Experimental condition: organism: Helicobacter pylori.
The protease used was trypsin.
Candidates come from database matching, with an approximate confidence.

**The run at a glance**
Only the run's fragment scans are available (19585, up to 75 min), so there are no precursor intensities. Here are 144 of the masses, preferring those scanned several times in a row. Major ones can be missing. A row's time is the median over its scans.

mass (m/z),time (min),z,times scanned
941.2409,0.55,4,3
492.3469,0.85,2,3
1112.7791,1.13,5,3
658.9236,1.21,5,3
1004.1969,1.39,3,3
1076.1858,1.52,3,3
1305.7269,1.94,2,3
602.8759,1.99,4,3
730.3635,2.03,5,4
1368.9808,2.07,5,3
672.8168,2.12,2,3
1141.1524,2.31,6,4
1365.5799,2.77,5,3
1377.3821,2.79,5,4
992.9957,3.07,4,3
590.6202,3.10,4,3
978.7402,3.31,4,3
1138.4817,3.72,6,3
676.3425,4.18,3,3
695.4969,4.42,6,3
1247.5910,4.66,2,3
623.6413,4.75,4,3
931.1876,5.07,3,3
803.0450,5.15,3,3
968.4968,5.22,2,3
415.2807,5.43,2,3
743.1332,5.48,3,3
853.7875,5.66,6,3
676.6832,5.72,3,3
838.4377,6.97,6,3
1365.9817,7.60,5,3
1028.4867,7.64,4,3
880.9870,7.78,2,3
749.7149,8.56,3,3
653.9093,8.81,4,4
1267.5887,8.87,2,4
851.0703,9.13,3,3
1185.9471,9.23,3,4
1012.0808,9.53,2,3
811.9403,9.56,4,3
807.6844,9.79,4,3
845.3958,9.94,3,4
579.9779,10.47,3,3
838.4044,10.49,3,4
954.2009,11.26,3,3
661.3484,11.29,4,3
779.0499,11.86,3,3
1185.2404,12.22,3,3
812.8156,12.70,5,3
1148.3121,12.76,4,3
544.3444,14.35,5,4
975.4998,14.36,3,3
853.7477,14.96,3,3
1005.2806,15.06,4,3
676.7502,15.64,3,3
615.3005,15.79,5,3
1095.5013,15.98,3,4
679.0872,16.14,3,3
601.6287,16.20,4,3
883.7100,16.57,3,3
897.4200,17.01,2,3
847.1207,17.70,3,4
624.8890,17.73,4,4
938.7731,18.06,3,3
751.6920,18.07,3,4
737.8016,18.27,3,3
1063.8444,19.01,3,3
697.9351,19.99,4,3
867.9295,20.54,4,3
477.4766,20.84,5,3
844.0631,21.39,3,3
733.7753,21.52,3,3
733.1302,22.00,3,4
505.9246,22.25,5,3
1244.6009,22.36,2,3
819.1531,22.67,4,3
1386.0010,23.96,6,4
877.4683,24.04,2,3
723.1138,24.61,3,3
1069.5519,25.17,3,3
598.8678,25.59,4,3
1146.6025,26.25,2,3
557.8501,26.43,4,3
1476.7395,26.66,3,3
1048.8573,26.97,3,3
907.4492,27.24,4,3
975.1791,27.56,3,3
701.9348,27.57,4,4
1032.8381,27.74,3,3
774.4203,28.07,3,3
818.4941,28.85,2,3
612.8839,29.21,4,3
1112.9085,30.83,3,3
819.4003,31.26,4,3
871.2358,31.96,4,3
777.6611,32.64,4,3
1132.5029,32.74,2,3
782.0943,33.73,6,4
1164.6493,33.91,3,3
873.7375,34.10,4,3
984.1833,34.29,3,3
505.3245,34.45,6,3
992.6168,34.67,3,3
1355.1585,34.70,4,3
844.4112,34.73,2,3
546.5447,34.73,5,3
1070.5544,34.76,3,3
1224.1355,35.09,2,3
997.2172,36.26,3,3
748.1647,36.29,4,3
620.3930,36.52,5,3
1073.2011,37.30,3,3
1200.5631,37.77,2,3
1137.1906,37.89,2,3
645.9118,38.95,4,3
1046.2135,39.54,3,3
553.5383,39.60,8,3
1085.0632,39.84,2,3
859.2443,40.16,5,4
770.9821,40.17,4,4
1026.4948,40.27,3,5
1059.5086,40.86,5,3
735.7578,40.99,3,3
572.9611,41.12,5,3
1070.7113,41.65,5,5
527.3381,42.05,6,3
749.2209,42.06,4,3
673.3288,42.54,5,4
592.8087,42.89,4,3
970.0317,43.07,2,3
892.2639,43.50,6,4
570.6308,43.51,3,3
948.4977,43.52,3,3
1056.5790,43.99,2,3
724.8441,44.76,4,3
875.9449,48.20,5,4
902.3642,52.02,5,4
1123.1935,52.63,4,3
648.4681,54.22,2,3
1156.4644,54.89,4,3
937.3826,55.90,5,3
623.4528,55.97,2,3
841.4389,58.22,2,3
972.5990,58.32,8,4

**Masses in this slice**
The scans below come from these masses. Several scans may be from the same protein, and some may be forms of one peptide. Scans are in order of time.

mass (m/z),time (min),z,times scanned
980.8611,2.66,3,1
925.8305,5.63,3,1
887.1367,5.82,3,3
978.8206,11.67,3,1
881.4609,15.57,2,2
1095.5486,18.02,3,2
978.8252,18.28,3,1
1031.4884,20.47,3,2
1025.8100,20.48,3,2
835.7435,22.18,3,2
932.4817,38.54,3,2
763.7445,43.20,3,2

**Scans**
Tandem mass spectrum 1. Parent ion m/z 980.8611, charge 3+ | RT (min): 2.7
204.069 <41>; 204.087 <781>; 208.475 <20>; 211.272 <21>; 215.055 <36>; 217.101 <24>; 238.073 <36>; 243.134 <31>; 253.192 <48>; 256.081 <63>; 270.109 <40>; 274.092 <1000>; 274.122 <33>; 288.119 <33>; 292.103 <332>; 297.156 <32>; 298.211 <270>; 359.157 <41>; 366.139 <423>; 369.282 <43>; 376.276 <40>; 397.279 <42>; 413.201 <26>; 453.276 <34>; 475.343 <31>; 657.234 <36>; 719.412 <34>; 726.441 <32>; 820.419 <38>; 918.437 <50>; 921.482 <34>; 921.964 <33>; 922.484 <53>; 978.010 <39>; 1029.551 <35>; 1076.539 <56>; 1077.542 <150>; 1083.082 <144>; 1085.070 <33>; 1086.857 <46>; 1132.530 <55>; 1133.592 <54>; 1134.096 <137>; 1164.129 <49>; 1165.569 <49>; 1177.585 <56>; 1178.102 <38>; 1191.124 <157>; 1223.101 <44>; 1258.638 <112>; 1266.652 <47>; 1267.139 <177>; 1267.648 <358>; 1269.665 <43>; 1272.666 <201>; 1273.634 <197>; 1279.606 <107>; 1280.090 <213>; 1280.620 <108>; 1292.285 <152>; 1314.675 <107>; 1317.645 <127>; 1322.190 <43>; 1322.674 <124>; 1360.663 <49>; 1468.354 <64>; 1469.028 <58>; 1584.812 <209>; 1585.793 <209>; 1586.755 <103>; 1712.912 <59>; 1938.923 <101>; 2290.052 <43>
Likeliest peptide: LALVYDTPLLEKPLEIIETYRENHA - very likely, 90%
From: Succinyldiaminopimelate transaminase (F7218_07455, A0A7K1P1V2)
Assignments:
298.211 → b3
397.279 → b4
921.482 → y15^2+
978.010 → y16^2+
1083.082 → y18^2+
1132.530 → y9
1133.592 → y19^2+
1134.096 → y19^2+ iso1
1191.124 → y20^2+
1272.666 → y21^2+
1322.190 → y22^2+
1584.812 → y13
1712.912 → y14

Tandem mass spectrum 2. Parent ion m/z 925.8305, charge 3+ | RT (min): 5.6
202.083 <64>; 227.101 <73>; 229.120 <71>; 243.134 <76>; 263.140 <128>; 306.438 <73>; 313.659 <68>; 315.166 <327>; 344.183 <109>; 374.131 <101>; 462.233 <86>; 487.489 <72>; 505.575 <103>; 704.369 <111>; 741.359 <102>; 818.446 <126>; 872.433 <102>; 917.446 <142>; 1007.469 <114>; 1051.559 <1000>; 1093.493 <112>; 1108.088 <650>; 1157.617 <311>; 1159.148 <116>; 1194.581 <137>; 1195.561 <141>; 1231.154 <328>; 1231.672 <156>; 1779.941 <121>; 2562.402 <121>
Likeliest peptide: NSLFVLPYEQREALNALISGISNAR - very likely, 90%
From: phospholipase D (pld, A0A377RMW2)
Assignments:
202.083 → b2
315.166 → b3
462.233 → b4
704.369 → y7
1051.559 → y19^2+
1108.088 → y20^2+
1157.617 → y21^2+
1231.154 → y22^2+

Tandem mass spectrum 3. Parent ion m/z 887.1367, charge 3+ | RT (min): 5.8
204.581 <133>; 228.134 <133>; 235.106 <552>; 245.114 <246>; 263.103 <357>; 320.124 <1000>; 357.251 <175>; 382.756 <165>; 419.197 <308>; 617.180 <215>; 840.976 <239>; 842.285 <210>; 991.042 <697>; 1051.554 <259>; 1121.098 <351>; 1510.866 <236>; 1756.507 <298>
Likeliest peptide: DFGVFINADGIDVLIKNEDLNPLK - very likely, 90%
From: Small ribosomal subunit protein bS1 (rpsA, P56008)
Assignments:
228.134 → int IN
235.106 → a2
263.103 → b2
320.124 → b3
357.251 → y3
419.197 → b4
840.976 → y15^2+
991.042 → y18^2+
1121.098 → y20^2+
1510.866 → y13

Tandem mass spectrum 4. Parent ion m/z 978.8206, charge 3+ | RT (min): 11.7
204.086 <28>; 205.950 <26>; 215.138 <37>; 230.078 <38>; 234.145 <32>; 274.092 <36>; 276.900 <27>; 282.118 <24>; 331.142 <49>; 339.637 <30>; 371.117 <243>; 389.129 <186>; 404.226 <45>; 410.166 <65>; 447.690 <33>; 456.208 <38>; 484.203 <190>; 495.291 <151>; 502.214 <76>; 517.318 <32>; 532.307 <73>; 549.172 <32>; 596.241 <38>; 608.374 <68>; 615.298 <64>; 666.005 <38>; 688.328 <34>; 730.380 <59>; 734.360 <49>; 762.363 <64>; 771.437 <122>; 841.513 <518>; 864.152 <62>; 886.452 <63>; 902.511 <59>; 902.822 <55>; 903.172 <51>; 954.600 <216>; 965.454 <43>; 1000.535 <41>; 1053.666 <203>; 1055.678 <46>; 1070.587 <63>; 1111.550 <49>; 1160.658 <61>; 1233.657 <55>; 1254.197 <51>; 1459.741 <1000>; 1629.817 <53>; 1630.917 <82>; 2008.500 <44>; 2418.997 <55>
Likeliest peptide: DGDTILVGGFGLC(cam)GIPEYAIDYIYK(cam)K - long shot, 35%
From: Succinyl-CoA:3-ketoacid coenzyme A transferase subunit A (scoA, P56006), if the peptide is right
Assignments:
215.138 → int TI
331.142 → int GLC(cam)
371.117 → b4-H2O
389.129 → b4
484.203 → b5-H2O
495.291 → y3
502.214 → b5
608.374 → y4
615.298 → b6
730.380 → y11^2+
771.437 → y5
886.452 → y6
1070.587 → y8
1233.657 → y9
1459.741 → y11

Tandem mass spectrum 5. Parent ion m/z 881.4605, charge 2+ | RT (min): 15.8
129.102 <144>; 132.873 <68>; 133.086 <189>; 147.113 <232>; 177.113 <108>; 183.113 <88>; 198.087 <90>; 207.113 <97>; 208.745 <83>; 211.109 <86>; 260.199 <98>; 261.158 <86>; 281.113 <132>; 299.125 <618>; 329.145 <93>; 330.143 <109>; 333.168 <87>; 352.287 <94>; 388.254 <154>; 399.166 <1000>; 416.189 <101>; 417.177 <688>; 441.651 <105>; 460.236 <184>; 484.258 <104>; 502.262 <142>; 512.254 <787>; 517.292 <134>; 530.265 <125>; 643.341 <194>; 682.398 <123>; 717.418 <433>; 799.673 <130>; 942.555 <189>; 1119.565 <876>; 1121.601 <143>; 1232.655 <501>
Likeliest peptide: (pyro)-QAFSLIEC(cam)LSLEQIK - near certain, 99%
From: Uncharacterized protein (HK440_03830, A0AAE7DUJ0)
Assignments:
129.102 → y1-H2O
147.113 → y1
260.199 → y2
330.143 → b3
388.254 → y3
399.166 → b4-H2O
417.177 → b4
502.262 → a5
512.254 → b5-H2O
517.292 → y4
530.265 → b5
643.341 → b6
717.418 → y6
1119.565 → y9
1232.655 → y10

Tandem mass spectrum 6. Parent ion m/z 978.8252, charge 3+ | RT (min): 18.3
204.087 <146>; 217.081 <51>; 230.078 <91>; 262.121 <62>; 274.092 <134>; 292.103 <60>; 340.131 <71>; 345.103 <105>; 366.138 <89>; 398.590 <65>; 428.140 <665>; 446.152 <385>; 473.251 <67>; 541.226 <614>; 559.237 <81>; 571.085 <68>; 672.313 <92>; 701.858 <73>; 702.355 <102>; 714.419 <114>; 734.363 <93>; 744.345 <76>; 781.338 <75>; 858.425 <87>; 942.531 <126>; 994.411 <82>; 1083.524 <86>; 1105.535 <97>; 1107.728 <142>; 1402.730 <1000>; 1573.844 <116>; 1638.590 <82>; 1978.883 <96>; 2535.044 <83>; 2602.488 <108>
Likeliest peptide: (cam)-DGDTILVGGFGLC(cam)GIPEYAIDYIYKK - long shot, 35%
From: Succinyl-CoA:3-ketoacid coenzyme A transferase subunit A (scoA, P56006), if the peptide is right
Assignments:
217.081 → int DT
230.078 → b2
262.121 → int GGF
345.103 → b3
428.140 → b4-H2O
446.152 → b4
541.226 → b5-H2O
559.237 → b5
672.313 → b6
701.858 → y11^2+
702.355 → y11^2+ iso1
714.419 → y5
858.425 → y14-NH3^2+
942.531 → y7
1402.730 → y11

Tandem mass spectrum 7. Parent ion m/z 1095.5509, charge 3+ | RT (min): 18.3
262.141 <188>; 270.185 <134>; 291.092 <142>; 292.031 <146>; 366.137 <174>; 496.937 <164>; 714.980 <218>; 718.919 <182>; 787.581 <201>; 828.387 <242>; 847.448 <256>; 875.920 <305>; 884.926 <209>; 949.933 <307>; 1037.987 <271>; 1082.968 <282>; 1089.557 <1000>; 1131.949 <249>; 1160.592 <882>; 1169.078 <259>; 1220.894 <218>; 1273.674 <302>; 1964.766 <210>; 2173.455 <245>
Likeliest peptide: IETQTESNAHTLIEEAMLLANQSSANLLDK - toss-up, 60%
From: VacB/RNase II family 3'-5' exoribonuclease (HG562_06125, A0AAE7P5V4), if the peptide is right
Assignments:
262.141 → y2
847.448 → y8
875.920 → b16-NH3^2+
949.933 → b17^2+
1089.557 → y10
1160.592 → y11
1273.674 → y12

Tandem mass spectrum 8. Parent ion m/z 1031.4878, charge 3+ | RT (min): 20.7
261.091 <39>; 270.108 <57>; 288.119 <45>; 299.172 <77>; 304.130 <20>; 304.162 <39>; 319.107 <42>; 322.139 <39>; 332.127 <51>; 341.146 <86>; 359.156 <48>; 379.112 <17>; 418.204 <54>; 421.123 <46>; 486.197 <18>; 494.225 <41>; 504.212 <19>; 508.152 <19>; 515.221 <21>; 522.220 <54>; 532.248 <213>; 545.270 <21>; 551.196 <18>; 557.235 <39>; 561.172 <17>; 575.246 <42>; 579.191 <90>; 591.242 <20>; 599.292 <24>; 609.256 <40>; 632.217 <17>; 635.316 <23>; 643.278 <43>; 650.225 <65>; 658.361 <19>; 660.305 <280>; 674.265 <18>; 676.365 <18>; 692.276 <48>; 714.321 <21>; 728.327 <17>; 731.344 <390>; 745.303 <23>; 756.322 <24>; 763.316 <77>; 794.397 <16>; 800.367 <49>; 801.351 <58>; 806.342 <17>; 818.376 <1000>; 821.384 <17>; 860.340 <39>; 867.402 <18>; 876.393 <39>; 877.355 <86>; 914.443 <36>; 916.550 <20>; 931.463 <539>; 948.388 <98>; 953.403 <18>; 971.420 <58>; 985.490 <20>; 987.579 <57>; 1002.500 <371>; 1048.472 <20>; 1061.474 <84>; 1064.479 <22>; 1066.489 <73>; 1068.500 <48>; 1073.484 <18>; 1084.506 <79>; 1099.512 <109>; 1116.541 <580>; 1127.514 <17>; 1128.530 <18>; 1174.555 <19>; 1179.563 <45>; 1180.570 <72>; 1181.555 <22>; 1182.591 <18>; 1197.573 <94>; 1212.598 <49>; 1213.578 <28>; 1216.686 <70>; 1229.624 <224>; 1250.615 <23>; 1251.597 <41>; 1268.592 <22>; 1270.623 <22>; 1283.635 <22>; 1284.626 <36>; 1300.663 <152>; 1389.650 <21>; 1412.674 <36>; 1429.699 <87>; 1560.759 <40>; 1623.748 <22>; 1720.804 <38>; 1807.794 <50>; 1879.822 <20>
Likeliest peptide: AESAYSFNTLIASC(cam)M(ox)EALNALSAQNNER with an M+1 precursor - very likely, 90%
From: Leucine--tRNA ligase (leuS, P56457)
Assignments:
270.108 → b3-H2O
288.119 → b3
299.172 → int ALN
304.162 → y2
319.107 → int ASC(cam)
322.139 → y5-NH3^2+
341.146 → b4-H2O
359.156 → b4
418.204 → y3
486.197 → int QNNE
494.225 → a5
504.212 → b5-H2O
508.152 → int C(cam)M(ox)EA
515.221 → y4-NH3
522.220 → b5
532.248 → y4
591.242 → b6-H2O
609.256 → b6
643.278 → y5-NH3
660.305 → y5
714.321 → y6-NH3
728.327 → a7
731.344 → y6
756.322 → b7
800.367 → y7-H2O
801.351 → y7-NH3
818.376 → y7
914.443 → y8-NH3
931.463 → y8
953.403 → b9-H2O
971.420 → b9
1002.500 → y9
1066.489 → b10-H2O
1084.506 → b10
1099.512 → y10-NH3
1116.541 → y10
1179.563 → b11-H2O
1180.570 → b11-NH3
1197.573 → b11
1212.598 → y11-NH3
1229.624 → y11
1250.615 → b12-H2O
1251.597 → b12-NH3
1283.635 → y12-NH3
1300.663 → y12
1412.674 → y13-NH3
1429.699 → y13

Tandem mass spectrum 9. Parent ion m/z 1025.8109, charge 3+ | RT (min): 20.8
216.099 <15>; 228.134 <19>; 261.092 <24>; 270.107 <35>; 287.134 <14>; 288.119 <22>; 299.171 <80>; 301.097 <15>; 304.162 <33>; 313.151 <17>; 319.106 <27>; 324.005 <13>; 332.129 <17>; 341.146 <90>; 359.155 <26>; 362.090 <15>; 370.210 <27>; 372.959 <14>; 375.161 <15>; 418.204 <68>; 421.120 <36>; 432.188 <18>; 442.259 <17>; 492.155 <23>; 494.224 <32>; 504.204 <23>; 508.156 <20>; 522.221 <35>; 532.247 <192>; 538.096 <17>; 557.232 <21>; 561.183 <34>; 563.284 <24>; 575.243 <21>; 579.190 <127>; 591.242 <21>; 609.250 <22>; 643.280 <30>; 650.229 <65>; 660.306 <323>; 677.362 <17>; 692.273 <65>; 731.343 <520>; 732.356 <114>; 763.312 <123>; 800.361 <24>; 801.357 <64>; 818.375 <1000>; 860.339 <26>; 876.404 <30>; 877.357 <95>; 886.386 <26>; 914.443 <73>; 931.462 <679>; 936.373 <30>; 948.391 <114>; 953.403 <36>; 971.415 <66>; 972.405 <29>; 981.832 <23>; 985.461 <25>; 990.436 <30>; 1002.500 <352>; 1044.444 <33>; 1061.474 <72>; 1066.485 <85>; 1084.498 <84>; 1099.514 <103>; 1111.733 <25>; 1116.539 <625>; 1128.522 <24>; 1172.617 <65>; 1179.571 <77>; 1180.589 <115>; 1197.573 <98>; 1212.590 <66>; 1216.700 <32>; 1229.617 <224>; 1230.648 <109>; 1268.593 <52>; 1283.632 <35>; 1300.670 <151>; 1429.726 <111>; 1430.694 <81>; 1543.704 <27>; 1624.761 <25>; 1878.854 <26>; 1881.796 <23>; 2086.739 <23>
Likeliest peptide: AESAYSFNTLIASC(cam)MEALNALSAQNNER - near certain, 99%
From: Leucine--tRNA ligase (leuS, P56457)
Assignments:
216.099 → int NT
228.134 → int LN
261.092 → int ME
270.107 → b3-H2O
287.134 → y2-NH3
288.119 → b3
299.171 → int ALN
301.097 → int ASC(cam)-H2O
304.162 → y2
319.106 → int ASC(cam)
332.129 → int MEA
341.146 → b4-H2O
359.155 → b4
370.210 → int ALNA
418.204 → y3
421.120 → int C(cam)ME
492.155 → int C(cam)MEA
494.224 → a5
504.204 → b5-H2O
508.156 → int SC(cam)ME
522.221 → b5
532.247 → y4
591.242 → b6-H2O
609.250 → b6
643.280 → y5-NH3
660.306 → y5
731.343 → y6
800.361 → y7-H2O
801.357 → y7-NH3
818.375 → y7
914.443 → y8-NH3
931.462 → y8
953.403 → b9-H2O
971.415 → b9
985.461 → y9-NH3
1002.500 → y9
1066.485 → b10-H2O
1084.498 → b10
1099.514 → y10-NH3
1116.539 → y10
1179.571 → b11-H2O
1197.573 → b11
1212.590 → y11-NH3
1229.617 → y11
1268.593 → b12
1283.632 → y12-NH3
1300.670 → y12
1429.726 → y13
1543.704 → y14-NH3
1878.854 → y17

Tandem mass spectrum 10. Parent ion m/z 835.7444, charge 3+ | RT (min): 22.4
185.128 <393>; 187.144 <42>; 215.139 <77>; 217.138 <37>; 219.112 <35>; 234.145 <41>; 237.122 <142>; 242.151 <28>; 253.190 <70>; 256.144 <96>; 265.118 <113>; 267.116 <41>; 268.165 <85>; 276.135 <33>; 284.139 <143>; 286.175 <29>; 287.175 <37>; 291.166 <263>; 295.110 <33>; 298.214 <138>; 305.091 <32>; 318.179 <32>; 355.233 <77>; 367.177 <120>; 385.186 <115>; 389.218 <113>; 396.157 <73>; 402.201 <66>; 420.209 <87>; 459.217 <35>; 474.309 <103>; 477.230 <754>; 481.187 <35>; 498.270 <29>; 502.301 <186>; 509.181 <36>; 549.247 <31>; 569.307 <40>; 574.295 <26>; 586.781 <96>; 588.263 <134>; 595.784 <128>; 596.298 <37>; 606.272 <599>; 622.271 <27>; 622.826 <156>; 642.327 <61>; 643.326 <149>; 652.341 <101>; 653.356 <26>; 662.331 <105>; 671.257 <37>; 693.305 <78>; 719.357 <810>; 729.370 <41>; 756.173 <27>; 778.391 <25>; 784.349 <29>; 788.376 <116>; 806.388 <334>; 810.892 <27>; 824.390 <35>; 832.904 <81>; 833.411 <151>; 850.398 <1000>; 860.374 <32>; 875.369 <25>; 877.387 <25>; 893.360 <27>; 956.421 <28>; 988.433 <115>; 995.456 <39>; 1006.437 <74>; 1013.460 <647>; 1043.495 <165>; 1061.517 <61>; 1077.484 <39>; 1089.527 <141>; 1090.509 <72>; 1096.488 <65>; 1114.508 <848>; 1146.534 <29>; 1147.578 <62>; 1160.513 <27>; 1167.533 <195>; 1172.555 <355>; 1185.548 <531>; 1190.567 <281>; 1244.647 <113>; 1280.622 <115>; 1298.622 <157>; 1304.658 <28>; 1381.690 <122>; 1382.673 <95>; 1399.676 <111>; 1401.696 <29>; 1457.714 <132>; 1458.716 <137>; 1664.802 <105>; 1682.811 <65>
Likeliest peptide: ALIGFC(cam)GSPW(ox)TLATYMIEGEGSK with an M+1 precursor - likely, 75% / ALIGFC(cam)GSP(ox)WTLATYMIEGEGSK with an M+1 precursor - long shot, 15%
From: Uroporphyrinogen decarboxylase (hemE, O25325)
Assignments for the leading candidate:
185.128 → b2
187.144 → int TL-CO
215.139 → int TL
234.145 → y2
237.122 → int TY-CO
265.118 → int TY
267.116 → int YM-CO
268.165 → int TLA-H2O
286.175 → int TLA
291.166 → y3
295.110 → int YM
298.214 → b3
305.091 → int C(cam)GS
318.179 → int IGF
355.233 → b4
396.157 → int TYM
402.201 → y4-H2O
420.209 → y4
459.217 → y5-H2O
474.309 → a5
477.230 → y5
502.301 → b5
549.247 → y10-NH3^2+
588.263 → y6-H2O
606.272 → y6
662.331 → b6
719.357 → b7
778.391 → a8
788.376 → b8-H2O
806.388 → b8
850.398 → y8
995.456 → y9-H2O
1013.460 → y9
1096.488 → y10-H2O
1114.508 → y10
1167.533 → y11-H2O
1185.548 → y11
1280.622 → y12-H2O
1298.622 → y12
1399.676 → y13

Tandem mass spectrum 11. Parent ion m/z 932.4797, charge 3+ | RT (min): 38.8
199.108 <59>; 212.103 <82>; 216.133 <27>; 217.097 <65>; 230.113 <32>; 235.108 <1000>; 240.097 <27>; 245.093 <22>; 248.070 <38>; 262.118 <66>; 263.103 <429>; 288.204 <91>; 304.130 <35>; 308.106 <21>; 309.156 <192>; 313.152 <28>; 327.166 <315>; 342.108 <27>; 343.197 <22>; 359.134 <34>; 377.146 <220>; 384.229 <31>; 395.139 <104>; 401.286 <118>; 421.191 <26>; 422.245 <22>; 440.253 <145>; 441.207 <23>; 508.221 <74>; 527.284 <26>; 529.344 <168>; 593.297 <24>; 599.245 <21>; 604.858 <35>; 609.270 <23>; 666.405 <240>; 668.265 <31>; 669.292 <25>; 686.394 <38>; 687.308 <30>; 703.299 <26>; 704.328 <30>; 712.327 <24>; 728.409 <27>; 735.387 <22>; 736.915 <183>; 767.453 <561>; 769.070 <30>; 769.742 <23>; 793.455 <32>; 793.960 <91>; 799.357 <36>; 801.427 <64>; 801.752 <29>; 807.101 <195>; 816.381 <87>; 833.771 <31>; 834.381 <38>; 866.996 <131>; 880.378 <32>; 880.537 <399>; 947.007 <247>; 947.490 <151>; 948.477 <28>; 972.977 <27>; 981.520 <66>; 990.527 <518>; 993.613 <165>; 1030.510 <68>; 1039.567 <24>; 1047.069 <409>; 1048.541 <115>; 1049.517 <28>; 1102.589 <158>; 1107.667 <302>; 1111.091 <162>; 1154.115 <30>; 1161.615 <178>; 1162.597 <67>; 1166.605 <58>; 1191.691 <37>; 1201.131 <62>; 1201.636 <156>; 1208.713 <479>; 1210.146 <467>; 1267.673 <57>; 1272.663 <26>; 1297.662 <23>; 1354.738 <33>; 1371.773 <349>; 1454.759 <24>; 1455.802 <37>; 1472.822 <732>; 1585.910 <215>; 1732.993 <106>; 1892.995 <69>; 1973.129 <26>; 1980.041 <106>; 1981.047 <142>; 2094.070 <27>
Likeliest peptide: DFNPTQLSC(cam)FITYTNLITHQIIR - near certain, 99%
From: a variant or close relative of tRNA uridine 5-carboxymethylaminomethyl modification enzyme MnmG (mnmG, P56138)
Assignments:
199.108 → int PT
212.103 → int NP
230.113 → int TQ
235.108 → a2
245.093 → b2-H2O
248.070 → int SC(cam)
262.118 → int FN
263.103 → b2
288.204 → y2
308.106 → int C(cam)F
309.156 → int PTQ-H2O
313.152 → int NPT
327.166 → int PTQ
343.197 → int TQL
359.134 → b3-H2O
377.146 → b3
384.229 → y6^2+
395.139 → int SC(cam)F
401.286 → y3
421.191 → int C(cam)FI
440.253 → int PTQL
441.207 → int NPTQ
508.221 → int LSC(cam)F
527.284 → int PTQLS
529.344 → y4
604.858 → y10^2+
666.405 → y5
686.394 → y11^2+
703.299 → b6
728.409 → y12-NH3^2+
736.915 → y12^2+
767.453 → y6
793.455 → y13^2+
799.357 → b7-NH3
807.101 → y20^3+
816.381 → b7
866.996 → y14^2+
880.537 → y7
947.007 → y15^2+
981.520 → y16-H2O^2+
990.527 → y16^2+
993.613 → y8
1047.069 → y17^2+
1102.589 → y18-NH3^2+
1107.667 → y9
1111.091 → y18^2+
1161.615 → y19^2+
1191.691 → y10-NH3
1201.131 → y20-H2O^2+
1201.636 → y20-NH3^2+
1208.713 → y10
1210.146 → y20^2+
1354.738 → y11-NH3
1371.773 → y11
1455.802 → y12-NH3
1472.822 → y12
1585.910 → y13
1732.993 → y14
1892.995 → y15
1980.041 → y16
1981.047 → y16 iso1

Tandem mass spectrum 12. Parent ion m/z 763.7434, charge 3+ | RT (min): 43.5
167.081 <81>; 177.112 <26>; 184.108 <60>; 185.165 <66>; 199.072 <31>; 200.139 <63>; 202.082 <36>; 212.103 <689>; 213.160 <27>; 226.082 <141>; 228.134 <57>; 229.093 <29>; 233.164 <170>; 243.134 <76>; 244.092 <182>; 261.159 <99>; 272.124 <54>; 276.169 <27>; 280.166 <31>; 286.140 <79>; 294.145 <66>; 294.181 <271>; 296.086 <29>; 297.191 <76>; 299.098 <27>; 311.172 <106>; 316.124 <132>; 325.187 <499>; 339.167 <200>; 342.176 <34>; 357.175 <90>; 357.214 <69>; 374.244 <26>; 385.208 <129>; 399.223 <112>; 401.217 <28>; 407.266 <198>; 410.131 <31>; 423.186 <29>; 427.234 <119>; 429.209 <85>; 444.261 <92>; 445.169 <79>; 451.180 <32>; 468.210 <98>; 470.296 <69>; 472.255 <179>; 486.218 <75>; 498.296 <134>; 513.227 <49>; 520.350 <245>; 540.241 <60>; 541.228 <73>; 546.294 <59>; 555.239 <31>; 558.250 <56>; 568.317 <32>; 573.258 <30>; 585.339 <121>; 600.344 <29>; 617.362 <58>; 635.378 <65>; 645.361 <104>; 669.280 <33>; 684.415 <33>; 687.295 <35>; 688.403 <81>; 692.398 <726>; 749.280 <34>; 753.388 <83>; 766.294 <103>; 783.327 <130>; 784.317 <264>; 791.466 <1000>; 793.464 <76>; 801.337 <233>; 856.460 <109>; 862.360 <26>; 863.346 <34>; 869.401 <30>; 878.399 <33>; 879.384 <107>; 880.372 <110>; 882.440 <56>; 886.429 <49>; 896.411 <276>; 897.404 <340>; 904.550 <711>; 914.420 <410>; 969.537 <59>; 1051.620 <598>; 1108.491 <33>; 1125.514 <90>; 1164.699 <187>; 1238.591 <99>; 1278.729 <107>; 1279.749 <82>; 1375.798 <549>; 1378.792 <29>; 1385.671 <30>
Likeliest peptide: ENLESNNIPNLFIVGDILFK - near certain, 99%
From: NAD(P)/FAD-dependent oxidoreductase (RGC53_06330, A0AAW8XE08)
Assignments:
184.108 → int PN-CO
185.165 → int IV-CO
200.139 → int NL-CO
202.082 → int SN
212.103 → int PN
213.160 → int IV
226.082 → b2-H2O
228.134 → int NL
229.093 → int NN
233.164 → int LF-CO
243.134 → int LE
244.092 → b2
261.159 → int LF
272.124 → int VGD
276.169 → y2-H2O
286.140 → int GDI
294.181 → y2
316.124 → int SNN
325.187 → int NIP
339.167 → b3-H2O
342.176 → int NNI
357.175 → b3
374.244 → int LFI
385.208 → int IVGD
399.223 → int GDIL
407.266 → y3
429.209 → int SNNI
444.261 → y8-NH3^2+
445.169 → int ESNN
468.210 → b4-H2O
472.255 → int PNLF
486.218 → b4
520.350 → y4
555.239 → b5-H2O
573.258 → b5
585.339 → int PNLFI
617.362 → y5-H2O
635.378 → y5
669.280 → b6-H2O
687.295 → b6
688.403 → y12^2+
692.398 → y6
783.327 → b7-H2O
784.317 → b7-NH3
791.466 → y7
801.337 → b7
886.429 → a8
896.411 → b8-H2O
897.404 → b8-NH3
904.550 → y8
914.420 → b8
1051.620 → y9
1108.491 → b10-NH3
1125.514 → b10
1164.699 → y10
1238.591 → b11
1375.798 → y12
1385.671 → b12

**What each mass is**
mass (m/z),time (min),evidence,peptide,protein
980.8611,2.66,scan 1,LALVYDTPLLEKPLEIIETYRENHA,Succinyldiaminopimelate transaminase (A0A7K1P1V2)
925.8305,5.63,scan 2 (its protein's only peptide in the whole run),NSLFVLPYEQREALNALISGISNAR,pld (rests on one peptide)
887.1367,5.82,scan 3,DFGVFINADGIDVLIKNEDLNPLK,rpsA
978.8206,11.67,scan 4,DGDTILVGGFGLC(cam)GIPEYAIDYIYK(cam)K (only a guess),"scoA, if the peptide is right"
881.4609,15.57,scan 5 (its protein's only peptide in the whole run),(pyro)-QAFSLIEC(cam)LSLEQIK,Uncharacterized protein (A0AAE7DUJ0) (rests on one peptide)
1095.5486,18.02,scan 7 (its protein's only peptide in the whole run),IETQTESNAHTLIEEAMLLANQSSANLLDK (uncertain),"VacB/RNase II family 3'-5' exoribonuclease (A0AAE7P5V4), if the peptide is right (rests on one peptide)"
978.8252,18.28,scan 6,(cam)-DGDTILVGGFGLC(cam)GIPEYAIDYIYKK (only a guess),"scoA, if the peptide is right"
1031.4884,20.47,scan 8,AESAYSFNTLIASC(cam)M(ox)EALNALSAQNNER with an M+1 precursor,leuS
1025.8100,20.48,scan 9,AESAYSFNTLIASC(cam)MEALNALSAQNNER,leuS
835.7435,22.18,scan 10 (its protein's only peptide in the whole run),ALIGFC(cam)GSPW(ox)TLATYMIEGEGSK with an M+1 precursor (site uncertain),hemE (rests on one peptide)
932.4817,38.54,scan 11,DFNPTQLSC(cam)FITYTNLITHQIIR,a variant or close relative of mnmG
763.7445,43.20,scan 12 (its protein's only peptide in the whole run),ENLESNNIPNLFIVGDILFK,NAD(P)/FAD-dependent oxidoreductase (A0AAW8XE08) (rests on one peptide)